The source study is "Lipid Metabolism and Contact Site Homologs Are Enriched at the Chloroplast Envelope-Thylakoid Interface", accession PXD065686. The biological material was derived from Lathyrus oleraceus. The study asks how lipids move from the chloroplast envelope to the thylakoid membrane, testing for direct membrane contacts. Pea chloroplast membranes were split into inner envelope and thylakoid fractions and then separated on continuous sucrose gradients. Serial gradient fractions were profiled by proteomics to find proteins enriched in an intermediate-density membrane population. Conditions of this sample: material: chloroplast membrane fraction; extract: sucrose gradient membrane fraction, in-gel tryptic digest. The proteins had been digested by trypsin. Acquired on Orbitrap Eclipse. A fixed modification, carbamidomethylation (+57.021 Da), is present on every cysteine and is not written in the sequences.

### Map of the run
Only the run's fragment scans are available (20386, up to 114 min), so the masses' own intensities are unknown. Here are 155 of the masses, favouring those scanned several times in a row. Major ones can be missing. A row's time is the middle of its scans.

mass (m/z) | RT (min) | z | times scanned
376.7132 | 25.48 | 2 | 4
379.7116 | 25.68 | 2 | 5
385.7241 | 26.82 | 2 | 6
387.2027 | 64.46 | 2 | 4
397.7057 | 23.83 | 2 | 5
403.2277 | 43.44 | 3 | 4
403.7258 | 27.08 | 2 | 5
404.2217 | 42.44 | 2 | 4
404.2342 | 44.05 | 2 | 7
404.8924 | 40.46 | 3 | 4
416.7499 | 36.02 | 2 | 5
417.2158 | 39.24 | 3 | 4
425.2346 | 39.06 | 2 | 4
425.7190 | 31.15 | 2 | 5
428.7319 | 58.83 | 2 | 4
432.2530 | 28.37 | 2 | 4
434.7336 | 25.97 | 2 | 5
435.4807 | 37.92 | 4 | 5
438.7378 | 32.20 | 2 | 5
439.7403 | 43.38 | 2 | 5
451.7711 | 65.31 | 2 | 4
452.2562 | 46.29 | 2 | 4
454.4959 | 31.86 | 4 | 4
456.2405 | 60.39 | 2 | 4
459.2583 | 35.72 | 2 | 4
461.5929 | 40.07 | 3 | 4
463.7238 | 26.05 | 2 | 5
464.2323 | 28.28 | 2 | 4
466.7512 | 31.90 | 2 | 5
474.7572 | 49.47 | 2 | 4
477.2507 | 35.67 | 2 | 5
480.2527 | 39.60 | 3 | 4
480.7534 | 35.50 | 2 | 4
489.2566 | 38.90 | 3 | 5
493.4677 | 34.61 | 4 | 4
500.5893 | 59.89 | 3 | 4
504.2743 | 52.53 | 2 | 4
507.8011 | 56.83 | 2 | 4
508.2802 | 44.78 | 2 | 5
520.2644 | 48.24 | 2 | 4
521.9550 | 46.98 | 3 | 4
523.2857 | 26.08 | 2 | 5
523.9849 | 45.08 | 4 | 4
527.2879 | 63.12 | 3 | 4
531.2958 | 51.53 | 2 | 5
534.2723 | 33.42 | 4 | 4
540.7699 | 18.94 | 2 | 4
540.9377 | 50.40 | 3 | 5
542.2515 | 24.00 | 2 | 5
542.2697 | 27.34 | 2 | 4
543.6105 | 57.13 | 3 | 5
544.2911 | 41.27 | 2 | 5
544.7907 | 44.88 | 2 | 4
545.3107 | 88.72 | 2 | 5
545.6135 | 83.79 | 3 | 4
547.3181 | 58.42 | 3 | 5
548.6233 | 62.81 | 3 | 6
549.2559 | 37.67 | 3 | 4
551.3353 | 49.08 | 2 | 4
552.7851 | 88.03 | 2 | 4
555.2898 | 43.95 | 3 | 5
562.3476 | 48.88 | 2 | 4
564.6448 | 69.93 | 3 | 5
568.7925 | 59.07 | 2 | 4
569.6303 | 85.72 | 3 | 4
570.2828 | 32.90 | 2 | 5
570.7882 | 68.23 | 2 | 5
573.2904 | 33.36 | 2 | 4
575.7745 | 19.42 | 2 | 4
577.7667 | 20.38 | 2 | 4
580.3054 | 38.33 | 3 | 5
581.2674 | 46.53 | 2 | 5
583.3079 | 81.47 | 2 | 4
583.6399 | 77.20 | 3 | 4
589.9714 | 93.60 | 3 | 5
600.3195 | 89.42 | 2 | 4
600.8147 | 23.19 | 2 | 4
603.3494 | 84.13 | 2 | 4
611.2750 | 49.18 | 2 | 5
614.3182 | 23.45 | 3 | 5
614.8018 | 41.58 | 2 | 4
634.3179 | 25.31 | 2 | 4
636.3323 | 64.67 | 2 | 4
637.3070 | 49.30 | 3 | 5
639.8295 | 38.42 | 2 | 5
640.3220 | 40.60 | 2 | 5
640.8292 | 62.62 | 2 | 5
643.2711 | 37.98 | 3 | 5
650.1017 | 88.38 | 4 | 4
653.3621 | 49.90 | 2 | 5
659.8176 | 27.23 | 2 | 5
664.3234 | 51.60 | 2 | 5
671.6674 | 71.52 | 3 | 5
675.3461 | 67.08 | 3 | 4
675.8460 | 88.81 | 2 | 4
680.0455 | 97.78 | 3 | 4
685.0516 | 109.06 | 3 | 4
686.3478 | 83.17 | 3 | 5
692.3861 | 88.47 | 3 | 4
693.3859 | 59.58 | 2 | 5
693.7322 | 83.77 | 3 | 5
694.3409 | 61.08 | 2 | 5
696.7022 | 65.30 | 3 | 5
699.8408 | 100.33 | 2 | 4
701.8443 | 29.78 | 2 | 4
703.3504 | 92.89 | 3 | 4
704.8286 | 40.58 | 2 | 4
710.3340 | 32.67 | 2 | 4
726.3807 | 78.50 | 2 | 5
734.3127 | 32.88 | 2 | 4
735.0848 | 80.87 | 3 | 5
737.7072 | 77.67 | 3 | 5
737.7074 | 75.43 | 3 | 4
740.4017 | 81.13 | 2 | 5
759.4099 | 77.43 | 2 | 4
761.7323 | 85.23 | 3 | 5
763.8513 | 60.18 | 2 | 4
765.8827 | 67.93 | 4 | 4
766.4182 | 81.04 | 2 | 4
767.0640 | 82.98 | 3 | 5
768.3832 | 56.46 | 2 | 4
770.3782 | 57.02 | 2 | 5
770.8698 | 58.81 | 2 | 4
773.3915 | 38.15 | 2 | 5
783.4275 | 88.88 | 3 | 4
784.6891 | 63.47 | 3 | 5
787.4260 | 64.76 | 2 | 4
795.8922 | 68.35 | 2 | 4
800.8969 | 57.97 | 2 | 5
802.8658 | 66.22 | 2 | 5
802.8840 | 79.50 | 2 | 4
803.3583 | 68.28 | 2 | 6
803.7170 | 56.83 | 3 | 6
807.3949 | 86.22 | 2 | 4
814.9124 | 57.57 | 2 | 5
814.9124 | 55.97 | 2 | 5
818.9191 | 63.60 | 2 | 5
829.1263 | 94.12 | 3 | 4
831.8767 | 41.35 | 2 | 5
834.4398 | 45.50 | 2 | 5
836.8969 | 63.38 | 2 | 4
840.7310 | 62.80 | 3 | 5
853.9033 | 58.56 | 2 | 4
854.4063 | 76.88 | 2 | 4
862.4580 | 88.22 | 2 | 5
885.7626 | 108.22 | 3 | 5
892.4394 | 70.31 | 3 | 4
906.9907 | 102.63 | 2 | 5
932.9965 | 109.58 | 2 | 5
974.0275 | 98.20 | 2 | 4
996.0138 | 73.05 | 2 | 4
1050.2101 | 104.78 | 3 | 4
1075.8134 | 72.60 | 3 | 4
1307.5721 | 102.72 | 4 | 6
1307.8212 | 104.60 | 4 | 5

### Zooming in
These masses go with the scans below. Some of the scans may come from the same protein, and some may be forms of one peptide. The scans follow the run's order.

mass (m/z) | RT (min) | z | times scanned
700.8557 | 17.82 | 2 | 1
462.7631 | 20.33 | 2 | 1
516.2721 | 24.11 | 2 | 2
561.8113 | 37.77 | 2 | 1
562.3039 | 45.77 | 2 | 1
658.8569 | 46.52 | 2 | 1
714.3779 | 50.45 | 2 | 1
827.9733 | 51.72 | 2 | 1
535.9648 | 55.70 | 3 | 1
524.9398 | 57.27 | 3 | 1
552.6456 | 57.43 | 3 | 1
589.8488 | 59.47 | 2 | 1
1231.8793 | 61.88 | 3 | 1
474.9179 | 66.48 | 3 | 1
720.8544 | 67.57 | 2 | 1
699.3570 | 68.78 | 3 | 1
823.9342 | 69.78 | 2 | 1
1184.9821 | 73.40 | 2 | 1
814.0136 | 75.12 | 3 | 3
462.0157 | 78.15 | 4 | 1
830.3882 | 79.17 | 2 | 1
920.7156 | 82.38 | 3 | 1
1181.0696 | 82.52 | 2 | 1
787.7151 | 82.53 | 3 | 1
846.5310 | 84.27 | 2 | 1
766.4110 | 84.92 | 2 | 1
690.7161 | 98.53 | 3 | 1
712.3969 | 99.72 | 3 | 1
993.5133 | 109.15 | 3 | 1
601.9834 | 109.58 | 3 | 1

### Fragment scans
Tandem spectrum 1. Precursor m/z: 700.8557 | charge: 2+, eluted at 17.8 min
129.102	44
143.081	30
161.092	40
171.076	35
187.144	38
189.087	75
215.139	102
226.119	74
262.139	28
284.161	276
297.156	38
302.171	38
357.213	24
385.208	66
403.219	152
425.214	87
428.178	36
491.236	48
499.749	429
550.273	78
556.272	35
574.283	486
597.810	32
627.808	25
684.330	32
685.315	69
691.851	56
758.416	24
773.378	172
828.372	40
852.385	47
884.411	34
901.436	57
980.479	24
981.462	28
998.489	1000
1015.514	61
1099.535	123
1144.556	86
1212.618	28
Fragment assignments: 129.102 [y1-H2O]; 161.092 [a2]; 171.076 [b2-H2O]; 187.144 [int TL-CO]; 189.087 [b2]; 215.139 [int TL]; 226.119 [int PQ]; 262.139 [y2]; 284.161 [b3-H2O]; 297.156 [int PQA]; 302.171 [b3]; 385.208 [b4-H2O]; 403.219 [b4]; 425.214 [int PQAQ]; 428.178 [int PSQD]; 491.236 [y9-NH3 2+]; 499.749 [y9 2+]; 550.273 [y10 2+]; 556.272 [y5-H2O]; 574.283 [y5]; 597.810 [y11-H2O 2+]; 684.330 [y6-H2O]; 685.315 [y6-NH3]; 691.851 [p-H2O 2+]; 773.378 [y7]; 884.411 [y8-NH3]; 901.436 [y8]; 980.479 [y9-H2O]; 981.462 [y9-NH3]; 998.489 [y9]; 1099.535 [y10]; 1212.618 [y11]
Candidate sequences:
- STLTPQAQPSQDK: firm
Source protein: AB hydrolase-1 domain-containing protein (KIW84_042865, A0A9D5AN98)

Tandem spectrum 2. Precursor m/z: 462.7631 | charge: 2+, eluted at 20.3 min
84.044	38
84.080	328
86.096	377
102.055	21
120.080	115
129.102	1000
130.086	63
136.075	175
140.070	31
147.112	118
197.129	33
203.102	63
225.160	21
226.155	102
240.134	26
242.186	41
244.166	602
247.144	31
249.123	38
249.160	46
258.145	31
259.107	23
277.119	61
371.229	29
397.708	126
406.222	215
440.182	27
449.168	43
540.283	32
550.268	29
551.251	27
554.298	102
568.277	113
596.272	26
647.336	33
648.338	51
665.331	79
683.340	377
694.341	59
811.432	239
Fragment assignments: 84.044 [immonium E-H2O]; 84.080 [immonium K-NH3]; 86.096 [immonium L/I]; 102.055 [immonium E]; 120.080 [immonium F]; 129.102 [y1-H2O]; 130.086 [y1-NH3]; 136.075 [immonium Y]; 147.112 [y1]; 225.160 [b2-NH3]; 226.155 [y2-H2O]; 240.134 [int KE-H2O]; 242.186 [b2]; 244.166 [y2]; 249.123 [int EF-CO]; 258.145 [int KE]; 259.107 [int EF-H2O]; 277.119 [int EF]; 371.229 [b3]; 397.708 [y6-NH3 2+]; 406.222 [y6 2+]; 440.182 [int EFY]; 554.298 [y4]; 568.277 [int KEFY]; 665.331 [y5-H2O]; 683.340 [y5]; 811.432 [y6]
Candidate sequences:
- IKEFYPK: firm
Source protein: AB hydrolase-1 domain-containing protein (KIW84_042865, A0A9D5AN98)

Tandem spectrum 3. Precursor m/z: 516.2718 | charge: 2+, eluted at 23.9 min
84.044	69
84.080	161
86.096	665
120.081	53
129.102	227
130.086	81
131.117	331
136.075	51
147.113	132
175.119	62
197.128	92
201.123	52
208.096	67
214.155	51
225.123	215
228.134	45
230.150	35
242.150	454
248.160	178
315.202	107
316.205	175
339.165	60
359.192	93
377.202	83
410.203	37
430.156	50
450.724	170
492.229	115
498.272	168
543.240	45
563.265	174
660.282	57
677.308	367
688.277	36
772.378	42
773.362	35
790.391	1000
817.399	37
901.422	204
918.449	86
Fragment assignments: 84.044 [immonium E-H2O]; 84.080 [immonium K-NH3]; 86.096 [immonium L/I]; 129.102 [y1-H2O]; 130.086 [y1-NH3]; 147.113 [y1]; 214.155 [a2]; 225.123 [b2-NH3]; 228.134 [int LN]; 230.150 [y2-H2O]; 242.150 [b2]; 248.160 [y2]; 359.192 [y3-H2O]; 377.202 [y3]; 430.156 [int NADE]; 450.724 [y8-H2O 2+]; 492.229 [y4]; 563.265 [y5]; 660.282 [y6-NH3]; 677.308 [y6]; 772.378 [y7-H2O]; 773.362 [y7-NH3]; 790.391 [y7]; 901.422 [y8-NH3]; 918.449 [y8]
Candidate sequences:
- LQLNADETK: firm
Source protein: Condensation domain-containing protein (KIW84_062241, A0A9D4W5W9)

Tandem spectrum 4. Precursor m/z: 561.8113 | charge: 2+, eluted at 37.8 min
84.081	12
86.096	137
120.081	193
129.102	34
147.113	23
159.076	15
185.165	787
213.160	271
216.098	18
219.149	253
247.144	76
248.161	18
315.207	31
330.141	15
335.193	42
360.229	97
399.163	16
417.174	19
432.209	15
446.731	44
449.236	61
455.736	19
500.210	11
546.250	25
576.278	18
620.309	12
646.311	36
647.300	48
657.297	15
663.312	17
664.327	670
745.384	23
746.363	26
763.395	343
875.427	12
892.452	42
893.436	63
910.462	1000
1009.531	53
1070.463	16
Fragment assignments: 84.081 [immonium K-NH3]; 86.096 [immonium L/I]; 120.081 [immonium F]; 129.102 [y1-H2O]; 147.113 [y1]; 185.165 [a2]; 213.160 [b2]; 216.098 [int TN]; 219.149 [int VF-CO]; 247.144 [int VF]; 248.161 [y2]; 330.141 [int TNN]; 335.193 [y3]; 360.229 [b3]; 417.174 [int TNNS]; 432.209 [y4-NH3]; 446.731 [y8-H2O 2+]; 449.236 [y4]; 455.736 [y8 2+]; 546.250 [y5-NH3]; 646.311 [y6-H2O]; 647.300 [y6-NH3]; 664.327 [y6]; 745.384 [y7-H2O]; 746.363 [y7-NH3]; 763.395 [y7]; 892.452 [y8-H2O]; 893.436 [y8-NH3]; 910.462 [y8]; 1009.531 [y9]
Candidate sequences:
- LVFVTNNSTK: firm
Source protein: phosphoglycolate phosphatase (KIW84_033377, A0A9D5B3P2)

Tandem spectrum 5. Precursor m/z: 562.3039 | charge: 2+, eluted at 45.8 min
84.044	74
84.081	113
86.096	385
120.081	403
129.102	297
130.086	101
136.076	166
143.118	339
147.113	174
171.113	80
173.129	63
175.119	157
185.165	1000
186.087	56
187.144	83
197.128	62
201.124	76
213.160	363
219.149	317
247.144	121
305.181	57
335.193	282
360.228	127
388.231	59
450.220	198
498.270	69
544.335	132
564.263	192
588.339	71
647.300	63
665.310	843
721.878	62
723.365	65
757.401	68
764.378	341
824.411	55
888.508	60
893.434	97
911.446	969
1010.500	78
Compared with scan 4, the neutral mass is about 0.99 Da heavier. The peaks in common include scan 4's b2, b3, y1 and y3. Shifted by that mass: scan 4's y4 to 450.220, y6 to 665.310, y7 to 764.378, y8 to 911.446.
Fragment assignments: 84.081 [immonium K-NH3]; 86.096 [immonium L/I]; 120.081 [immonium F]; 129.102 [y1-H2O]; 130.086 [y1-NH3]; 147.113 [y1]; 173.129 [int VT-CO]; 185.165 [a2]; 201.124 [int VT]; 213.160 [b2]; 219.149 [int VF-CO]; 247.144 [int VF]; 335.193 [y3]; 360.228 [b3]; 450.220 [y4]; 564.263 [y5]; 647.300 [y6-H2O]; 665.310 [y6]; 764.378 [y7]; 893.434 [y8-H2O]; 911.446 [y8]
Candidate sequences:
- LVFVTNN[Deamidated]STK: good
Source protein: phosphoglycolate phosphatase (KIW84_033377, A0A9D5B3P2)

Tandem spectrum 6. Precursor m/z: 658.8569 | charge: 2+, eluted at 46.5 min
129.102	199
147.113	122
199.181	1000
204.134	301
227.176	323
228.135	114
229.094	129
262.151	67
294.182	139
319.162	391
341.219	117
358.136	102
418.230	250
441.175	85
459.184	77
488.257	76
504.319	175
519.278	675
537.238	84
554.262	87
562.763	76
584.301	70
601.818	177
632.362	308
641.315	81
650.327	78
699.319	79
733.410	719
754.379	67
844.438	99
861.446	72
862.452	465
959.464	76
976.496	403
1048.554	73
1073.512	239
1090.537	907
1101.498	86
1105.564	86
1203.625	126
Fragment assignments: 129.102 [y1-H2O]; 147.113 [y1]; 199.181 [a2]; 204.134 [y2]; 227.176 [b2]; 228.135 [int LN]; 229.094 [int NN]; 319.162 [y3]; 341.219 [b3]; 358.136 [int NNE]; 418.230 [y4]; 459.184 [int NNET]; 519.278 [y5]; 584.301 [b5]; 632.362 [y6]; 733.410 [y7]; 844.438 [y8-H2O]; 862.452 [y8]; 959.464 [y9-NH3]; 976.496 [y9]; 1073.512 [y10-NH3]; 1090.537 [y10]; 1203.625 [y11]
Candidate sequences:
- ILNNETITVDGK: firm
Source protein: Glyceraldehyde-3-phosphate dehydrogenase B, chloroplastic (GAPB, P12859)

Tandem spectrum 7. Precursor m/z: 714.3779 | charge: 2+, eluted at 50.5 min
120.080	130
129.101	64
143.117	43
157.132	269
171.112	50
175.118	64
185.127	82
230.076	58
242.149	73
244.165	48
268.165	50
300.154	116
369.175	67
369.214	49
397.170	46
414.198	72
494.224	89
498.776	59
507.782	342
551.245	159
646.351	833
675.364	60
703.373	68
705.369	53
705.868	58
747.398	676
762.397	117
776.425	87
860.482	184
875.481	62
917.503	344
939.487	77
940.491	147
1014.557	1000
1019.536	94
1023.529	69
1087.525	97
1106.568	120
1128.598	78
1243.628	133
Fragment assignments: 143.117 [int GL-CO]; 157.132 [a2]; 171.112 [int GL]; 175.118 [y1]; 185.127 [b2]; 230.076 [int DN]; 268.165 [int PGL]; 300.154 [b3]; 369.214 [int PGLT]; 397.170 [b4-NH3]; 414.198 [b4]; 494.224 [b5-NH3]; 498.776 [y10-H2O 2+]; 507.782 [y10 2+]; 551.245 [b6-NH3]; 646.351 [y6]; 705.369 [p-H2O 2+]; 705.868 [p-NH3 2+]; 747.398 [y7]; 860.482 [y8]; 917.503 [y9]; 1014.557 [y10]; 1128.598 [y11]; 1243.628 [y12]
Candidate sequences:
- AIDNPGLTPSSSLR: firm
Source protein: Condensation domain-containing protein (KIW84_062241, A0A9D4W5W9)

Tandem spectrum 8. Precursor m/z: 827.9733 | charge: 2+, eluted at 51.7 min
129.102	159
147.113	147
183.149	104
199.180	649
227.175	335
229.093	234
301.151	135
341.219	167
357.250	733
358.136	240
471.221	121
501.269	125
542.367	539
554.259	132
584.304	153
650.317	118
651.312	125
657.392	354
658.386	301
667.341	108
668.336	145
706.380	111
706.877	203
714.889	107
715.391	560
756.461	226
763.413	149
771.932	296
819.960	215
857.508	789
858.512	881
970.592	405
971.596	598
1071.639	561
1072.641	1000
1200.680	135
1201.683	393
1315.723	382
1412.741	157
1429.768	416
Compared with scan 6, this peptide measures about 338.23 Da heavier. The peaks in common include that scan's b2, b3, b5 and y1. Shifted by that mass: that scan's y2 to 542.367 (y5 here), y3 to 657.392 (y6 here), y4 to 756.461 (y7 here), y5 to 857.508 (y8 here), y6 to 970.592 (y9 here).
Fragment assignments: 129.102 [y1-H2O]; 147.113 [y1]; 199.180 [a2]; 227.175 [b2]; 229.093 [int NN]; 301.151 [int DGK]; 341.219 [b3]; 357.250 [y3]; 358.136 [int NNE]; 471.221 [int LNNE]; 542.367 [y5]; 584.304 [b5]; 657.392 [y6]; 667.341 [b6-H2O]; 706.380 [y13-NH3 2+]; 714.889 [y13 2+]; 756.461 [y7]; 857.508 [y8]; 970.592 [y9]; 1071.639 [y10]; 1200.680 [y11]
Candidate sequences:
- ILNNETITVDGKPIK: firm
Source protein: Glyceraldehyde-3-phosphate dehydrogenase B, chloroplastic (GAPB, P12859)

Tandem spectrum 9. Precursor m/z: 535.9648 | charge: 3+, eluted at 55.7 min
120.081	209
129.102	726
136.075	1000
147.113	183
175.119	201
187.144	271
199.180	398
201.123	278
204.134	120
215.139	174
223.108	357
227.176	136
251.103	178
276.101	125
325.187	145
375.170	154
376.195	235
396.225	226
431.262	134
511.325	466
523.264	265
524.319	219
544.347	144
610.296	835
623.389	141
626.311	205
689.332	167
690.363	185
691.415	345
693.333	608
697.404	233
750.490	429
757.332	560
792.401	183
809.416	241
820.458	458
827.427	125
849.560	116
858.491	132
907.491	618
Fragment assignments: 120.081 [immonium F]; 175.119 [y1]; 199.180 [a2]; 227.176 [b2]; 325.187 [int PGGL]; 376.195 [y3]; 396.225 [int PGGLA]; 523.264 [y4]; 610.296 [y5]; 626.311 [y12 2+]; 690.363 [y13 2+]; 693.333 [y6-CH4SO]; 750.490 [b8]; 757.332 [y6]; 792.401 [y7-CH4SO]; 849.560 [b9]
Candidate sequences:
- ILKPGGLAVM[Oxidation]SFSNR: firm
Source protein: Methyltransferase type 11 domain-containing protein (KIW84_011273, A0A9D5BEE6)

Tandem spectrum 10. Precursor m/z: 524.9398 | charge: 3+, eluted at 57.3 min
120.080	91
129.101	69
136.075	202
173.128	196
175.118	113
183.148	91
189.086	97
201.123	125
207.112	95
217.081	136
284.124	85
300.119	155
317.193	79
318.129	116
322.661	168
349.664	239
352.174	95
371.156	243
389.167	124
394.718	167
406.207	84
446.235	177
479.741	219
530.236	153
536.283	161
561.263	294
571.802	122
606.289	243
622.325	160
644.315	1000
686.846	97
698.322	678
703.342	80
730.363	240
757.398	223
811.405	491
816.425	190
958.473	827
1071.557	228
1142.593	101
Fragment assignments: 120.080 [immonium F]; 173.128 [a2]; 175.118 [y1]; 189.086 [int SE-CO]; 201.123 [b2]; 217.081 [int SE]; 300.119 [int SET-H2O]; 317.193 [y3]; 318.129 [int SET]; 349.664 [y6 2+]; 389.167 [int SETA]; 406.207 [y7 2+]; 446.235 [y4]; 479.741 [y8 2+]; 536.283 [y9 2+]; 561.263 [y5]; 571.802 [y10 2+]; 622.325 [y11 2+]; 686.846 [y12 2+]; 698.322 [y6]; 730.363 [y13 2+]; 811.405 [y7]; 958.473 [y8]; 1071.557 [y9]; 1142.593 [y10]
Candidate sequences:
- ISETAIFLHDEAAR: firm
Source protein: K(+) efflux antiporter 2 (KIW84_033671, A0A9D4XWH9)

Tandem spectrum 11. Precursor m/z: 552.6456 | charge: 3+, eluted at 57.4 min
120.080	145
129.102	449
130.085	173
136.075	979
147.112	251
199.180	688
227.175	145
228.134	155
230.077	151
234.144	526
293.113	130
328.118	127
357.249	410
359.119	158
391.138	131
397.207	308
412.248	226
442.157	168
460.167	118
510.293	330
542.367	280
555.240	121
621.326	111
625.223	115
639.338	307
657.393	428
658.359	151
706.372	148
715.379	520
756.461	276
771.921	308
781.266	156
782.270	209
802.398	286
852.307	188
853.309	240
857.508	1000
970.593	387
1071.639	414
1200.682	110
Relative to scan 8, the neutral mass is about 0.98 Da heavier. Recurring here: scan 8's y3, y5, y6, y7, y8, y9, y10 and y11. Moved by the same mass, divided by the ion's charge: that scan's y13 2+ to 715.379.
Fragment assignments: 129.102 [y1-H2O]; 130.085 [y1-NH3]; 147.112 [y1]; 199.180 [a2]; 227.175 [b2]; 228.134 [int LN]; 230.077 [int NN[Deamidated]]; 357.249 [y3]; 359.119 [int NN[Deamidated]E]; 460.167 [int NN[Deamidated]ET]; 542.367 [y5]; 657.393 [y6]; 658.359 [y12 2+]; 706.372 [y13-H2O 2+]; 715.379 [y13 2+]; 756.461 [y7]; 771.921 [y14 2+]; 857.508 [y8]; 970.593 [y9]; 1071.639 [y10]; 1200.682 [y11]
Candidate sequences:
- ILNN[Deamidated]ETITVDGKPIK: good
- ILN[Deamidated]NETITVDGKPIK: speculative
Source protein: Glyceraldehyde-3-phosphate dehydrogenase B, chloroplastic (GAPB, P12859)

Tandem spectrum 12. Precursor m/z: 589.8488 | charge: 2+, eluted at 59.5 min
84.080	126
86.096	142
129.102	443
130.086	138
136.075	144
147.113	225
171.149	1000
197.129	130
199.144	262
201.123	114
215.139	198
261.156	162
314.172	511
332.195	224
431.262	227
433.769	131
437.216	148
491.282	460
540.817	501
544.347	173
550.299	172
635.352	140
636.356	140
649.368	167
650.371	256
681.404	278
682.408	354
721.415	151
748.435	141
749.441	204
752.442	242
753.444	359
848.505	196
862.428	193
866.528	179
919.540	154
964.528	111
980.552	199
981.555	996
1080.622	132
Fragment assignments: 84.080 [immonium K-NH3]; 86.096 [immonium L/I]; 129.102 [y1-H2O]; 130.086 [y1-NH3]; 147.113 [y1]; 171.149 [a2]; 199.144 [b2]; 261.156 [y2]; 314.172 [b3]; 332.195 [y3]; 431.262 [y4]; 437.216 [int DLAH]; 544.347 [y5]; 635.352 [b6]; 681.404 [y6]; 748.435 [b7]; 752.442 [y7]; 848.505 [y8-NH3]; 980.552 [y9]
Candidate sequences:
- VVDLAHLVANK: firm
Source protein: Glyceraldehyde-3-phosphate dehydrogenase B, chloroplastic (GAPB, P12859)

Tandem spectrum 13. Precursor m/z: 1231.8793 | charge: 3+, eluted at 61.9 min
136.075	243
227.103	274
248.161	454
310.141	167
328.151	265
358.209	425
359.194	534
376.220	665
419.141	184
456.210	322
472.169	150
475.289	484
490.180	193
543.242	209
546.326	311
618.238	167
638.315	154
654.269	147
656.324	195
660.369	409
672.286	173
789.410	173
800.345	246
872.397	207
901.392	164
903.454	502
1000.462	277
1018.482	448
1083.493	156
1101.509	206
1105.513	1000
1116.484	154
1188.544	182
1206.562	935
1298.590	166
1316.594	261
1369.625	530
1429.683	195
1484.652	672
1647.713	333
Fragment assignments: 136.075 [immonium Y]; 227.103 [int PE]; 248.161 [y2]; 310.141 [int PET-H2O]; 328.151 [int PET]; 358.209 [y3-H2O]; 359.194 [y3-NH3]; 376.220 [y3]; 419.141 [int SDDT]; 456.210 [int PETQ]; 475.289 [y4]; 543.242 [int PETQS]; 546.326 [y5]; 638.315 [b6-H2O]; 656.324 [b6]; 660.369 [y6]; 672.286 [int PETQSE]; 789.410 [y7]; 872.397 [b8]; 903.454 [y8]; 1000.462 [b9]; 1018.482 [y9]; 1083.493 [b10-H2O]; 1101.509 [b10]; 1105.513 [y10]; 1188.544 [b11]; 1206.562 [y11]; 1298.590 [b12-H2O]; 1316.594 [b12]; 1369.625 [y12]; 1429.683 [b13]; 1484.652 [y13]; 1647.713 [y14]
Candidate sequences:
- LSPETQSEQTSQISDDTAQYDYTSDNENAVQTK: firm
Source protein: K(+) efflux antiporter 2 (KIW84_033671, A0A9D4XWH9)

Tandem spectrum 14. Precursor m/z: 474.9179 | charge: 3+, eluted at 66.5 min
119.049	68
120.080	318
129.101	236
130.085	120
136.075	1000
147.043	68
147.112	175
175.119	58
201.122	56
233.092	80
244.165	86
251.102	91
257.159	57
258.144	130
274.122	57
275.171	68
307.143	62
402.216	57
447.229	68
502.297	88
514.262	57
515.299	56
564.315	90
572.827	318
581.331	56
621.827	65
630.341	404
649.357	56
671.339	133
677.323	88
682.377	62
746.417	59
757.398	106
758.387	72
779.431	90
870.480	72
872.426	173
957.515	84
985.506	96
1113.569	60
Fragment assignments: 120.080 [immonium F]; 129.101 [y1-H2O]; 130.085 [y1-NH3]; 136.075 [immonium Y]; 147.112 [y1]; 251.102 [a2]; 257.159 [y2-H2O]; 258.144 [y2-NH3]; 275.171 [y2]; 502.297 [y4]; 514.262 [int DLRE]; 564.315 [y9-NH3 2+]; 572.827 [y9 2+]; 621.827 [y10-NH3 2+]; 630.341 [y10 2+]; 677.323 [b5]; 746.417 [y6]
Candidate sequences:
- YDLREPFNLQK: firm
Source protein: CAAX prenyl protease 2/Lysostaphin resistance protein A-like domain-containing protein (KIW84_043986, A0A9D4XGP5)

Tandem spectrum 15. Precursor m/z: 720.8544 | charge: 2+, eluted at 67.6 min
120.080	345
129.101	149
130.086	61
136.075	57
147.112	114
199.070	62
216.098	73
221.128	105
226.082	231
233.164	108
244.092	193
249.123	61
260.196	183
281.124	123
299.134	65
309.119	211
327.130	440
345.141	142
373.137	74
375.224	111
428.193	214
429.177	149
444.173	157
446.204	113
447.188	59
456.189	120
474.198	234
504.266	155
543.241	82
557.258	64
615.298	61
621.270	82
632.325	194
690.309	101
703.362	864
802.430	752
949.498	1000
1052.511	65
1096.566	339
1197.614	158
Fragment assignments: 120.080 [immonium F]; 129.101 [y1-H2O]; 130.086 [y1-NH3]; 147.112 [y1]; 216.098 [a2]; 221.128 [int TF-CO]; 226.082 [b2-H2O]; 244.092 [b2]; 249.123 [int TF]; 260.196 [y2]; 327.130 [b3-H2O]; 345.141 [b3]; 373.137 [int QED]; 375.224 [y3]; 444.173 [int AQED]; 474.198 [b4-H2O]; 504.266 [y4]; 615.298 [y5-NH3]; 621.270 [b5-H2O]; 632.325 [y5]; 703.362 [y6]; 802.430 [y7]; 949.498 [y8]; 1096.566 [y9]; 1197.614 [y10]
Candidate sequences:
- ENTFFVAQEDIK: firm
Source protein: K(+) efflux antiporter 2 (KIW84_033671, A0A9D4XWH9)

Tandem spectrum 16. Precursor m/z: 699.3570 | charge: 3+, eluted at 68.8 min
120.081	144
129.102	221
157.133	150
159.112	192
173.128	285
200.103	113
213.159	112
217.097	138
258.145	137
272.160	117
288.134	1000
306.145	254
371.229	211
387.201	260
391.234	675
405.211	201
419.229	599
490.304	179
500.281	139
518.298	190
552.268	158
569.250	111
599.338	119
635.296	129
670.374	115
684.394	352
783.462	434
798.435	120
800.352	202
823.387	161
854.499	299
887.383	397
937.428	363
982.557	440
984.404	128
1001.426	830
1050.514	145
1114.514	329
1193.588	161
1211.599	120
Fragment assignments: 120.081 [immonium F]; 129.102 [y1-H2O]; 157.133 [a2]; 258.145 [y2-H2O]; 371.229 [int LKE]; 552.268 [y4]; 684.394 [b6]; 783.462 [b7]; 800.352 [y6]; 823.387 [y7-CH4SO]; 854.499 [b8]; 887.383 [y7]; 937.428 [y8-CH4SO]; 982.557 [b9]; 984.404 [y8-NH3]; 1001.426 [y8]; 1050.514 [y9-CH4SO]; 1114.514 [y9]
Candidate sequences:
- ALKELEVAQINSTM[Oxidation]FEEK: good
Source protein: K(+) efflux antiporter 2 (KIW84_033671, A0A9D4XWH9)

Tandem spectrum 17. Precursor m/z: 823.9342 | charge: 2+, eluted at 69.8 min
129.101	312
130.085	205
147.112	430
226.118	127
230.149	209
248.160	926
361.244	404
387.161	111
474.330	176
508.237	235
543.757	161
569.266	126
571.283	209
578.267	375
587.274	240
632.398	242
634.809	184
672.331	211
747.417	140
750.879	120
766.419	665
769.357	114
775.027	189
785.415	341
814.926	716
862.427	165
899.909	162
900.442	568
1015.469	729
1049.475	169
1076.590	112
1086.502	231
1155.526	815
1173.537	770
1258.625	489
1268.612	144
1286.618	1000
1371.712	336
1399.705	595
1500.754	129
Fragment assignments: 129.101 [y1-H2O]; 130.085 [y1-NH3]; 147.112 [y1]; 230.149 [y2-H2O]; 248.160 [y2]; 361.244 [y3]; 387.161 [b3]; 474.330 [y4]; 508.237 [b9 2+]; 543.757 [b10 2+]; 571.283 [b5]; 578.267 [b11-H2O 2+]; 587.274 [b11 2+]; 632.398 [y6]; 634.809 [b12-H2O 2+]; 672.331 [b6]; 747.417 [y7]; 750.879 [b14 2+]; 766.419 [y14 2+]; 785.415 [b7]; 814.926 [p-H2O 2+]; 900.442 [b8]; 1015.469 [b9]; 1076.590 [y10]; 1086.502 [b10]; 1155.526 [b11-H2O]; 1173.537 [b11]; 1258.625 [a12]; 1268.612 [b12-H2O]; 1286.618 [b12]; 1371.712 [a13]; 1399.705 [b13]; 1500.754 [b14]
Candidate sequences:
- DRDLATIDDASLLTK: firm
Source protein: K(+) efflux antiporter 2 (KIW84_033671, A0A9D4XWH9)

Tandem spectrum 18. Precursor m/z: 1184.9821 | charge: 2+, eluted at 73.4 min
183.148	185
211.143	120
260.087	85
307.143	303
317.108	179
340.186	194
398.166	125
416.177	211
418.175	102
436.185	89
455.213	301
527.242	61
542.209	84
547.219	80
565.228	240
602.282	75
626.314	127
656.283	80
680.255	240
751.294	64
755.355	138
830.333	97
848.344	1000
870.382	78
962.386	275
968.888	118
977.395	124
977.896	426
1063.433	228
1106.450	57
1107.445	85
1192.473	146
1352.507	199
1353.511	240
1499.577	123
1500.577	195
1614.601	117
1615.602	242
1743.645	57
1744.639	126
Fragment assignments: 183.148 [int PL-CO]; 211.143 [int PL]; 260.087 [int SGD]; 307.143 [y2]; 317.108 [int GSGD]; 340.186 [int PLE]; 398.166 [b5-H2O]; 416.177 [b5]; 418.175 [y3-H2O]; 436.185 [y3]; 455.213 [int DPLE]; 542.209 [int PADEE]; 547.219 [y4-H2O]; 565.228 [y4]; 602.282 [int PLEDF]; 626.314 [b7]; 680.255 [y5]; 751.294 [y6]; 755.355 [b8]; 830.333 [y7-H2O]; 848.344 [y7]; 870.382 [b9]; 962.386 [y8]; 968.888 [y16-NH3 2+]; 977.395 [y16 2+]; 1063.433 [y9]; 1192.473 [y10]; 1352.507 [y11]; 1353.511 [y11 13C]; 1499.577 [y12]; 1500.577 [y12 13C]; 1614.601 [y13]; 1743.645 [y14]
Candidate sequences:
- VGSGDPLEDFCETNPADEECK: firm
Source protein: Glyceraldehyde-3-phosphate dehydrogenase B, chloroplastic (GAPB, P12859)

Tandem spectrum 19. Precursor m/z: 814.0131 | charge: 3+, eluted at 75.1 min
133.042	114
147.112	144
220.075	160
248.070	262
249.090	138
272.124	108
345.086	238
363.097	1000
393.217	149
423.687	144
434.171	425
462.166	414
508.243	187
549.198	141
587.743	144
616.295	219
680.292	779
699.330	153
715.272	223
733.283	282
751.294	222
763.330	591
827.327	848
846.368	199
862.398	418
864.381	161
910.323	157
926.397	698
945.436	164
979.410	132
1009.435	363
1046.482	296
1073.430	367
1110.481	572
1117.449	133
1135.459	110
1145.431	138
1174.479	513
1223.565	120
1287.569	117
Fragment assignments: 133.042 [a1]; 147.112 [y1]; 220.075 [a2]; 248.070 [b2]; 345.086 [b3-H2O]; 363.097 [b3]; 393.217 [y3]; 434.171 [a4]; 462.166 [b4]; 508.243 [y4]; 549.198 [b5]; 587.743 [y10 2+]; 616.295 [y6-CH4SO]; 680.292 [y6]; 733.283 [b7-H2O]; 751.294 [b7]; 846.368 [b8-H2O]; 864.381 [b8]; 979.410 [b9]; 1009.435 [y9-CH4SO]; 1073.430 [y9]; 1110.481 [y10-CH4SO]; 1135.459 [b11-H2O]; 1174.479 [y10]; 1223.565 [y11-CH4SO]; 1287.569 [y11]
Candidate sequences:
- CSDVSTTIDSSLTMVM[Dioxidation]GDDM[Oxidation]VK: tentative
- CSDVSTTIDSSLTM[Oxidation]VMGDDM[Dioxidation]VK: speculative
- CSDVSTTIDSSLTM[Oxidation]VM[Dioxidation]GDDMVK: speculative
Source protein: Glyceraldehyde-3-phosphate dehydrogenase B, chloroplastic (GAPB, P12859)

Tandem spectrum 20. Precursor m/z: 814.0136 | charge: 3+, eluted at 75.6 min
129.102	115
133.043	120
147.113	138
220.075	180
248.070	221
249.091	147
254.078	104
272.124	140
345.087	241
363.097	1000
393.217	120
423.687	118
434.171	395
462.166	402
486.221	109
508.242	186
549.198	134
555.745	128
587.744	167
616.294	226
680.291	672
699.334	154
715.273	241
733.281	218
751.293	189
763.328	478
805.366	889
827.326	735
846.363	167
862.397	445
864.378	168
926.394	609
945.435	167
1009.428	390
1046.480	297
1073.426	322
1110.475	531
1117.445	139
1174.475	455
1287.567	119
Fragment assignments: 129.102 [y1-H2O]; 133.043 [a1]; 147.113 [y1]; 220.075 [a2]; 248.070 [b2]; 345.087 [b3-H2O]; 363.097 [b3]; 393.217 [y3]; 434.171 [a4]; 462.166 [b4]; 508.242 [y4]; 549.198 [b5]; 555.745 [y10-CH4SO 2+]; 587.744 [y10 2+]; 616.294 [y6-CH4SO]; 680.291 [y6]; 733.281 [b7-H2O]; 751.293 [b7]; 846.363 [b8-H2O]; 864.378 [b8]; 1009.428 [y9-CH4SO]; 1073.426 [y9]; 1110.475 [y10-CH4SO]; 1174.475 [y10]; 1287.567 [y11]
Candidate sequences:
- CSDVSTTIDSSLTM[Dioxidation]VMGDDM[Oxidation]VK: tentative
- CSDVSTTIDSSLTMVM[Dioxidation]GDDM[Oxidation]VK: speculative
Source protein: Glyceraldehyde-3-phosphate dehydrogenase B, chloroplastic (GAPB, P12859)

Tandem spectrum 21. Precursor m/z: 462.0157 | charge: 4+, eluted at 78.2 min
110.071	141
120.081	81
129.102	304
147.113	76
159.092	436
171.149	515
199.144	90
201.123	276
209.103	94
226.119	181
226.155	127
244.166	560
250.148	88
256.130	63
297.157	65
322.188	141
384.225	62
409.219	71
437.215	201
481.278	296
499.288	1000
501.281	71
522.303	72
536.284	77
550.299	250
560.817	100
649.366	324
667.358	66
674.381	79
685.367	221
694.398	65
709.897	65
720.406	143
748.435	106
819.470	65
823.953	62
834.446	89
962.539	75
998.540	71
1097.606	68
Against scan 12, the neutral mass is about 666.35 Da heavier. The peaks in common include scan 12's b2, b7 and y1. Shifted by that mass: that scan's y3 to 998.540 (y9 here), y4 to 1097.606 (y10 here).
Fragment assignments: 110.071 [immonium H]; 129.102 [y1-H2O]; 147.113 [y1]; 159.092 [immonium W]; 171.149 [a2]; 199.144 [b2]; 209.103 [int AH]; 226.155 [y2-H2O]; 244.166 [y2]; 250.148 [y5 2+]; 256.130 [int PGT]; 322.188 [int LAH]; 384.225 [y4-H2O]; 437.215 [int DLAH]; 481.278 [y5-H2O]; 499.288 [y5]; 667.358 [y6-H2O]; 674.381 [y12 2+]; 685.367 [y6]; 709.897 [y13 2+]; 748.435 [b7]; 823.953 [y15 2+]; 998.540 [y9]; 1097.606 [y10]
Candidate sequences:
- VVDLAHLVANKWPGTPK: firm
Source protein: Glyceraldehyde-3-phosphate dehydrogenase B, chloroplastic (GAPB, P12859)

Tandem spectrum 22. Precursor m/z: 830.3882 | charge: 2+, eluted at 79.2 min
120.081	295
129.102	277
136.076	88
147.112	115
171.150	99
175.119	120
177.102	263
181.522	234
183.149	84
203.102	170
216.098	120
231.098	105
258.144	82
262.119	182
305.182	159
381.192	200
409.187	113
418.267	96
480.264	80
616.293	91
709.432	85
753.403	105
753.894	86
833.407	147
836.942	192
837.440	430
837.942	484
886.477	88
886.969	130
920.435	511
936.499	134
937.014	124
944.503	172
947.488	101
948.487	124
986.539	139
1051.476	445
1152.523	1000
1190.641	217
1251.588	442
Fragment assignments: 120.081 [immonium F]; 175.119 [y1]; 177.102 [a2]; 262.119 [b3]; 381.192 [a4]; 409.187 [b4]; 833.407 [y7]; 920.435 [y8]; 1051.476 [y9]; 1152.523 [y10]; 1251.588 [y11]
Candidate sequences:
- GFGFVTMSTAEEVER: firm
Source protein: RNA-binding protein cp31b (KIW84_041942, A0A9D4XEC0)

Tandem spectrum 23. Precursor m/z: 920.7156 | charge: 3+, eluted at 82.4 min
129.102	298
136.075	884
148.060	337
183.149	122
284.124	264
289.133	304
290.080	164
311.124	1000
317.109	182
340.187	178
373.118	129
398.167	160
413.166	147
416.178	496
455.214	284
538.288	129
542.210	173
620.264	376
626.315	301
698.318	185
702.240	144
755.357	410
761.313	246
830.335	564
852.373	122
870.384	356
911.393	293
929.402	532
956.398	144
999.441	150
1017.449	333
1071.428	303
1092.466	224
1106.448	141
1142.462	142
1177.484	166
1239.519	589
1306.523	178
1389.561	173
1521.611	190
Relative to scan 18, the neutral mass is about 391.18 Da heavier. The peaks in common include scan 18's b5, b7, b8 and b9. Moved by the same mass: scan 18's y2 to 698.318 (y5 here), y4 to 956.398 (y7 here), y5 to 1071.428 (y8 here), y6 to 1142.462 (y9 here), y7 to 1239.519 (y10 here).
Fragment assignments: 129.102 [a2]; 136.075 [immonium Y]; 148.060 [y1]; 284.124 [int PAD]; 289.133 [int CK]; 290.080 [int CE]; 311.124 [y2]; 317.109 [int GSGD]; 340.187 [int PLE]; 398.167 [b5-H2O]; 413.166 [int PADE]; 416.178 [b5]; 455.214 [int DPLE]; 538.288 [y4]; 542.210 [int PADEE]; 620.264 [y10 2+]; 626.315 [b7]; 698.318 [y5]; 702.240 [int PADEEC]; 755.357 [b8]; 852.373 [b9-H2O]; 870.384 [b9]; 956.398 [y7]; 999.441 [b10-H2O]; 1017.449 [b10]; 1071.428 [y8]; 1142.462 [y9]; 1177.484 [b11]; 1239.519 [y10]; 1306.523 [b12]; 1389.561 [b13-H2O]; 1521.611 [b14]
Candidate sequences:
- VGSGDPLEDFCETNPADEECKVYE: firm
Source protein: Glyceraldehyde-3-phosphate dehydrogenase B, chloroplastic (GAPB, P12859)

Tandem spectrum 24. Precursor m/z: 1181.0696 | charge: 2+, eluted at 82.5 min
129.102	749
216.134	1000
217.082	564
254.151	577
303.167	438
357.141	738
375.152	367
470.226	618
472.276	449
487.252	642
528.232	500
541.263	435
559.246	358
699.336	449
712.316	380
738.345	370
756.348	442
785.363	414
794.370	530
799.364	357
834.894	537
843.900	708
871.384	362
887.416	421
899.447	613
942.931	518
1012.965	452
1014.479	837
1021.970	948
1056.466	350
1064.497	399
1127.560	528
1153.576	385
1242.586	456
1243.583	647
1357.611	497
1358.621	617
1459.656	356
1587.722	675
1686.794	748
Fragment assignments: 216.134 [b2]; 303.167 [b3]; 375.152 [int SEGT]; 470.226 [b5-NH3]; 487.252 [b5]; 528.232 [int PDSLD]; 699.336 [b7]; 899.447 [b9]; 942.931 [b18-NH3 2+]; 1014.479 [b10]; 1127.560 [b11]; 1242.586 [b12]; 1243.583 [b12 13C]; 1357.611 [b13]; 1358.621 [b13 13C]
Candidate sequences:
- SKSPSPDSLDLDDTQVSEGTLAV: good
Source protein: K(+) efflux antiporter 2 (KIW84_033671, A0A9D4XWH9)

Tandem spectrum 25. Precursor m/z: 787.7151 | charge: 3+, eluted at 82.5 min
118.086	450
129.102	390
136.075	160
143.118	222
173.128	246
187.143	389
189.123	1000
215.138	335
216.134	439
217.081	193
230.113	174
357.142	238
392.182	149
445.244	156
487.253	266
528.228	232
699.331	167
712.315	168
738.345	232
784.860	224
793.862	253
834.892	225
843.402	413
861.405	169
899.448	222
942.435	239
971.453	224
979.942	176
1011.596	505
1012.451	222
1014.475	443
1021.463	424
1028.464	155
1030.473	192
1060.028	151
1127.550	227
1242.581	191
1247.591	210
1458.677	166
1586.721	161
Same neutral mass as scan 24, at another charge and at about the same time. The peaks in common include scan 24's b2, b5, b7, b9, b10, b11 and b12.
Fragment assignments: 118.086 [y1]; 187.143 [int TL-CO]; 189.123 [y2]; 215.138 [int TL]; 216.134 [b2]; 217.081 [int DT]; 230.113 [int TQ]; 487.253 [b5]; 528.228 [int PDSLD]; 699.331 [b7]; 784.860 [b15-H2O 2+]; 793.862 [b15 2+]; 834.892 [b16-NH3 2+]; 843.402 [b16 2+]; 899.448 [b9]; 942.435 [b18-H2O 2+]; 979.942 [b19 2+]; 1014.475 [b10]; 1021.463 [b20-H2O 2+]; 1030.473 [b20 2+]; 1127.550 [b11]; 1242.581 [b12]; 1458.677 [b14]; 1586.721 [b15]
Candidate sequences:
- SKSPSPDSLDLDDTQVSEGTLAV: firm
Source protein: K(+) efflux antiporter 2 (KIW84_033671, A0A9D4XWH9)

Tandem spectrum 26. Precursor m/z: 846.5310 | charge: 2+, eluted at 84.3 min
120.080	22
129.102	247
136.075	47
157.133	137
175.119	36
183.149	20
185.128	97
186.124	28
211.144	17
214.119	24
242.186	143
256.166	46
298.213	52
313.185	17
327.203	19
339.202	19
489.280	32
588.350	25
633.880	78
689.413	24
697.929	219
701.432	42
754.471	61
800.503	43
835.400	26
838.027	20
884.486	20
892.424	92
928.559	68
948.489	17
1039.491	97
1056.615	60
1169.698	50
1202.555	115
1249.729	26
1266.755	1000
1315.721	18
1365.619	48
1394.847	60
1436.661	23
Fragment assignments: 157.133 [a2]; 175.119 [y1]; 183.149 [int PL-CO]; 185.128 [b2]; 186.124 [int VN-CO]; 211.144 [int PL]; 214.119 [int VN]; 242.186 [int IK]; 298.213 [b3]; 327.203 [int LVN]; 339.202 [int PLQ]; 489.280 [y4]; 588.350 [y5]; 633.880 [y11 2+]; 689.413 [y12-NH3 2+]; 697.929 [y12 2+]; 701.432 [y6]; 754.471 [y13 2+]; 800.503 [y7]; 838.027 [p-NH3 2+]; 928.559 [y8]; 1056.615 [y9]; 1169.698 [y10]; 1249.729 [y11-NH3]; 1266.755 [y11]; 1394.847 [y12]
Candidate sequences:
- AIIKPLQQVLVNSLR: firm
Source protein: ACT domain-containing protein ACR (KIW84_058391, A0A9D5APB7)

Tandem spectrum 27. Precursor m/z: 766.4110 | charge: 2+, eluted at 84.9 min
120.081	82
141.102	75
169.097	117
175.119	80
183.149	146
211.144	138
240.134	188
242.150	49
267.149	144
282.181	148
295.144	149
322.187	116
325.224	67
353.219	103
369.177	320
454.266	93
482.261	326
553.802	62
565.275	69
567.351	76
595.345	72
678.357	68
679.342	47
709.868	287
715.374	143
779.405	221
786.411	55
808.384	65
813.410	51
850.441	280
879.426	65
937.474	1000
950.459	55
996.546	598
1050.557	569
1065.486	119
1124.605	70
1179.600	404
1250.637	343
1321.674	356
Fragment assignments: 120.081 [immonium F]; 141.102 [int PA-CO]; 169.097 [int PA]; 175.119 [y1]; 183.149 [a2]; 211.144 [b2]; 240.134 [int PAA]; 282.181 [b3]; 322.187 [y2]; 325.224 [a4]; 353.219 [b4]; 369.177 [int PAAE]; 454.266 [a5]; 482.261 [b5]; 565.275 [y4]; 567.351 [a6]; 595.345 [b6]; 678.357 [y5]; 709.868 [y13 2+]; 779.405 [y6]; 850.441 [y7]; 937.474 [y8]; 1050.557 [y9]; 1179.600 [y10]; 1250.637 [y11]; 1321.674 [y12]
Candidate sequences:
- LPAAEISATINEFR: firm
Source protein: K(+) efflux antiporter 2 (KIW84_033671, A0A9D4XWH9)
Probable second peptide in the scan: GEICDINGNCVDAAEDELFR [z=3] - 679.342 [y5]; 808.384 [y6]; 879.426 [y7]; 950.459 [y8]; 1065.486 [y9]

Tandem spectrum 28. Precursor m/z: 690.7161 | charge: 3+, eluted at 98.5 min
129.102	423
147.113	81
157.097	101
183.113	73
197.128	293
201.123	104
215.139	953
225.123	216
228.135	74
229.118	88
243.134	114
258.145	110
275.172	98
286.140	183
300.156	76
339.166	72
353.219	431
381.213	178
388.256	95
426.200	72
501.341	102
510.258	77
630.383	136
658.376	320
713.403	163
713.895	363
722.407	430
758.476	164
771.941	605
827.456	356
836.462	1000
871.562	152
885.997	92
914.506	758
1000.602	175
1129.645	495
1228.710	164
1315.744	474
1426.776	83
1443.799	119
Fragment assignments: 129.102 [y1-H2O]; 147.113 [y1]; 157.097 [int GV]; 201.123 [int VE-CO]; 215.139 [a2]; 225.123 [b2-H2O]; 228.135 [int VQ]; 229.118 [int VE]; 243.134 [b2]; 258.145 [y2-NH3]; 275.172 [y2]; 286.140 [int GVE]; 300.156 [b3]; 381.213 [b4-H2O]; 388.256 [y3]; 501.341 [y4]; 510.258 [b5-H2O]; 630.383 [y5]; 658.376 [y11 2+]; 713.403 [y12-H2O 2+]; 713.895 [y12-NH3 2+]; 722.407 [y12 2+]; 758.476 [y6]; 771.941 [y13 2+]; 827.456 [y14-H2O 2+]; 836.462 [y14 2+]; 871.562 [y7]; 885.997 [y15 2+]; 914.506 [y16 2+]; 1000.602 [y8]; 1129.645 [y9]; 1228.710 [y10]; 1315.744 [y11]; 1426.776 [y12-NH3]; 1443.799 [y12]
Candidate sequences:
- EIGVEVQSVEELKELLQK: firm
Source protein: K(+) efflux antiporter 2 (KIW84_033671, A0A9D4XWH9)

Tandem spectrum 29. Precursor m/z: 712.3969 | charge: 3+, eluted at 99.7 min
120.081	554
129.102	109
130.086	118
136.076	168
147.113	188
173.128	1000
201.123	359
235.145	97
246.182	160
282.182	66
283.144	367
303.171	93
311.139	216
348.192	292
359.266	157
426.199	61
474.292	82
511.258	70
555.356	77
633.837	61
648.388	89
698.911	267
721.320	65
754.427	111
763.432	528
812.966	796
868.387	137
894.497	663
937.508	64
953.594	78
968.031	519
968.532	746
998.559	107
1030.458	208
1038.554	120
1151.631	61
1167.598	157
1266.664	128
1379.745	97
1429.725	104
Fragment assignments: 120.081 [immonium F]; 129.102 [y1-H2O]; 130.086 [y1-NH3]; 136.076 [immonium Y]; 147.113 [y1]; 173.128 [a2]; 201.123 [b2]; 246.182 [y2]; 283.144 [int FY-CO]; 311.139 [int FY]; 348.192 [b3]; 359.266 [y3]; 474.292 [y4]; 511.258 [b4]; 555.356 [y10 2+]; 648.388 [y12 2+]; 698.911 [y13 2+]; 754.427 [y14-H2O 2+]; 763.432 [y14 2+]; 812.966 [y15 2+]; 894.497 [y16 2+]; 968.031 [y17 2+]; 968.532 [y17 2+ 13C]
Candidate sequences:
- SLFYVETADRPGLLVDLVK: firm
Source protein: ACT domain-containing protein ACR (KIW84_058391, A0A9D5APB7)

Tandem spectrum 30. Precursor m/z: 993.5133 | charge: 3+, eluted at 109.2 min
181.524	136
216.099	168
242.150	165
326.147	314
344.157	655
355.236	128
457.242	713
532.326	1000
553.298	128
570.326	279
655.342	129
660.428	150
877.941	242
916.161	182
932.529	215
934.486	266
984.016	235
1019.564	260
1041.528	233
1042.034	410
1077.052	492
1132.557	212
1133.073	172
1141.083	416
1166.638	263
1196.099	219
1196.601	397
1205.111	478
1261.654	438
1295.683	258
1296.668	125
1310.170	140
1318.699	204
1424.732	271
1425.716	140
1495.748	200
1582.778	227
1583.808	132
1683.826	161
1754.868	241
Fragment assignments: 216.099 [b2]; 242.150 [int QL]; 326.147 [b3-H2O]; 344.157 [b3]; 355.236 [int QLL]; 457.242 [b4]; 532.326 [y4]; 553.298 [b5-NH3]; 570.326 [b5]; 660.428 [y5]; 877.941 [y16 2+]; 932.529 [y8]; 934.486 [y17 2+]; 984.016 [y18 2+]; 1019.564 [y9]; 1041.528 [y19 2+]; 1042.034 [y19 2+ 13C]; 1077.052 [y20 2+]; 1132.557 [y21-NH3 2+]; 1141.083 [y21 2+]; 1166.638 [y10]; 1196.099 [y22-H2O 2+]; 1196.601 [y22-NH3 2+]; 1205.111 [y22 2+]; 1261.654 [y23 2+]; 1295.683 [b12]; 1424.732 [y12]; 1495.748 [y13]; 1582.778 [y14]; 1754.868 [y16]
Candidate sequences:
- NTQLLQQADVIATSAEEFSSNAKPLFR: firm
Source protein: K(+) efflux antiporter 2 (KIW84_033671, A0A9D4XWH9)

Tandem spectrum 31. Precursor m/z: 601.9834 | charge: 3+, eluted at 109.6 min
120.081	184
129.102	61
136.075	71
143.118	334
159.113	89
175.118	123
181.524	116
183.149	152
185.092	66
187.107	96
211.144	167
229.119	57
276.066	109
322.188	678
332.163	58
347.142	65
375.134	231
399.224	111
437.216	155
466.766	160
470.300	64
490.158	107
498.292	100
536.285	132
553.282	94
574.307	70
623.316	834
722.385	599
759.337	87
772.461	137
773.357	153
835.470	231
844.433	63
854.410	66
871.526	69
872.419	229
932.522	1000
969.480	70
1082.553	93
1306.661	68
Fragment assignments: 120.081 [immonium F]; 143.118 [a2]; 159.113 [int VS-CO]; 175.118 [y1]; 183.149 [int PL-CO]; 187.107 [int VS]; 211.144 [int PL]; 229.119 [int LD]; 276.066 [int CD]; 322.188 [y2]; 375.134 [int DVC]; 399.224 [b4]; 437.216 [y3]; 466.766 [y8 2+]; 470.300 [a5]; 490.158 [int DVCD]; 498.292 [b5]; 536.285 [y4]; 623.316 [y5]; 722.385 [y6]; 773.357 [b7]; 835.470 [y7]; 854.410 [b8-H2O]; 872.419 [b8]; 932.522 [y8]; 969.480 [b9]; 1082.553 [b10]; 1306.661 [y11]
Candidate sequences:
- GILDVCDVPLVSVDFR: firm
Source protein: Glyceraldehyde-3-phosphate dehydrogenase B, chloroplastic (GAPB, P12859)

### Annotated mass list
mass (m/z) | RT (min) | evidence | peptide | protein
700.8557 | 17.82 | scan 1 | STLTPQAQPSQDK | AB hydrolase-1 domain-containing protein (A0A9D5AN98)
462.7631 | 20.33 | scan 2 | IKEFYPK | AB hydrolase-1 domain-containing protein (A0A9D5AN98)
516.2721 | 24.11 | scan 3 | LQLNADETK | Condensation domain-containing protein (A0A9D4W5W9)
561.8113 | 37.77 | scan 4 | LVFVTNNSTK | phosphoglycolate phosphatase (A0A9D5B3P2)
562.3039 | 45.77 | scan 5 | LVFVTNN[Deamidated]STK | phosphoglycolate phosphatase (A0A9D5B3P2)
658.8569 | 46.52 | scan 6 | ILNNETITVDGK | GAPB
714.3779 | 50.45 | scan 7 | AIDNPGLTPSSSLR | Condensation domain-containing protein (A0A9D4W5W9)
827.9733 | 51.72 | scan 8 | ILNNETITVDGKPIK | GAPB
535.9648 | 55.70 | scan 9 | ILKPGGLAVM[Oxidation]SFSNR | Methyltransferase type 11 domain-containing protein (A0A9D5BEE6)
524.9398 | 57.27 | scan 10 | ISETAIFLHDEAAR | K(+) efflux antiporter 2 (A0A9D4XWH9)
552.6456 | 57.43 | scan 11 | ILNN[Deamidated]ETITVDGKPIK (site uncertain) | GAPB
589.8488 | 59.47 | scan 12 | VVDLAHLVANK | GAPB
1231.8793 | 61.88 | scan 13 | LSPETQSEQTSQISDDTAQYDYTSDNENAVQTK | K(+) efflux antiporter 2 (A0A9D4XWH9)
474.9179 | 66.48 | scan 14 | YDLREPFNLQK | CAAX prenyl protease 2/Lysostaphin resistance protein A-like domain-containing protein (A0A9D4XGP5)
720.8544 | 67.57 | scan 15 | ENTFFVAQEDIK | K(+) efflux antiporter 2 (A0A9D4XWH9)
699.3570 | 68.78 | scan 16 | ALKELEVAQINSTM[Oxidation]FEEK | K(+) efflux antiporter 2 (A0A9D4XWH9)
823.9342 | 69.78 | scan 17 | DRDLATIDDASLLTK | K(+) efflux antiporter 2 (A0A9D4XWH9)
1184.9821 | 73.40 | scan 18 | VGSGDPLEDFCETNPADEECK | GAPB
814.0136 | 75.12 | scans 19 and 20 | CSDVSTTIDSSLTMVM[Dioxidation]GDDM[Oxidation]VK (site uncertain) | GAPB
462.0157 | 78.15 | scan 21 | VVDLAHLVANKWPGTPK | GAPB
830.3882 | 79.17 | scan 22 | GFGFVTMSTAEEVER | RNA-binding protein cp31b (A0A9D4XEC0)
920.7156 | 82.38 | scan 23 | VGSGDPLEDFCETNPADEECKVYE | GAPB
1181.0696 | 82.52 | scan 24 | SKSPSPDSLDLDDTQVSEGTLAV | K(+) efflux antiporter 2 (A0A9D4XWH9)
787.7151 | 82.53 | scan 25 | SKSPSPDSLDLDDTQVSEGTLAV | K(+) efflux antiporter 2 (A0A9D4XWH9)
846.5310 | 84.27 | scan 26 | AIIKPLQQVLVNSLR | ACT domain-containing protein ACR (A0A9D5APB7)
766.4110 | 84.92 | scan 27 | LPAAEISATINEFR | K(+) efflux antiporter 2 (A0A9D4XWH9)
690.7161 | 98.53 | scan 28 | EIGVEVQSVEELKELLQK | K(+) efflux antiporter 2 (A0A9D4XWH9)
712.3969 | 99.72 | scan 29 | SLFYVETADRPGLLVDLVK | ACT domain-containing protein ACR (A0A9D5APB7)
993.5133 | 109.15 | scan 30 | NTQLLQQADVIATSAEEFSSNAKPLFR | K(+) efflux antiporter 2 (A0A9D4XWH9)
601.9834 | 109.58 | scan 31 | GILDVCDVPLVSVDFR | GAPB

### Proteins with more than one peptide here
- Scans 1 and 2: 2 peptides of AB hydrolase-1 domain-containing protein (KIW84_042865, A0A9D5AN98). These scans cover residues 59-71 and 330-336 of its 376 residues.
- Scans 3 and 7: 2 peptides of Condensation domain-containing protein (KIW84_062241, A0A9D4W5W9). These scans cover residues 240-248 and 360-373 of its 457 residues.
- Scans 6, 8, 11, 12, 18, 19, 20, 21, 23 and 31: 8 peptides of Glyceraldehyde-3-phosphate dehydrogenase B, chloroplastic (GAPB, P12859). These scans cover residues 145-159, 359-396 and 411-451 of its 451 residues.
- Scans 10, 13, 15, 16, 17, 24, 25, 27, 28 and 30: 9 peptides of K(+) efflux antiporter 2 (KIW84_033671, A0A9D4XWH9). These scans cover residues 155-190, 194-207, 277-288, 409-456, 539-565, 1135-1148 and 1177-1199 of its 1199 residues.
- Scans 26 and 29: 2 peptides of ACT domain-containing protein ACR (KIW84_058391, A0A9D5APB7). These scans cover residues 210-228 and 261-275 of its 288 residues.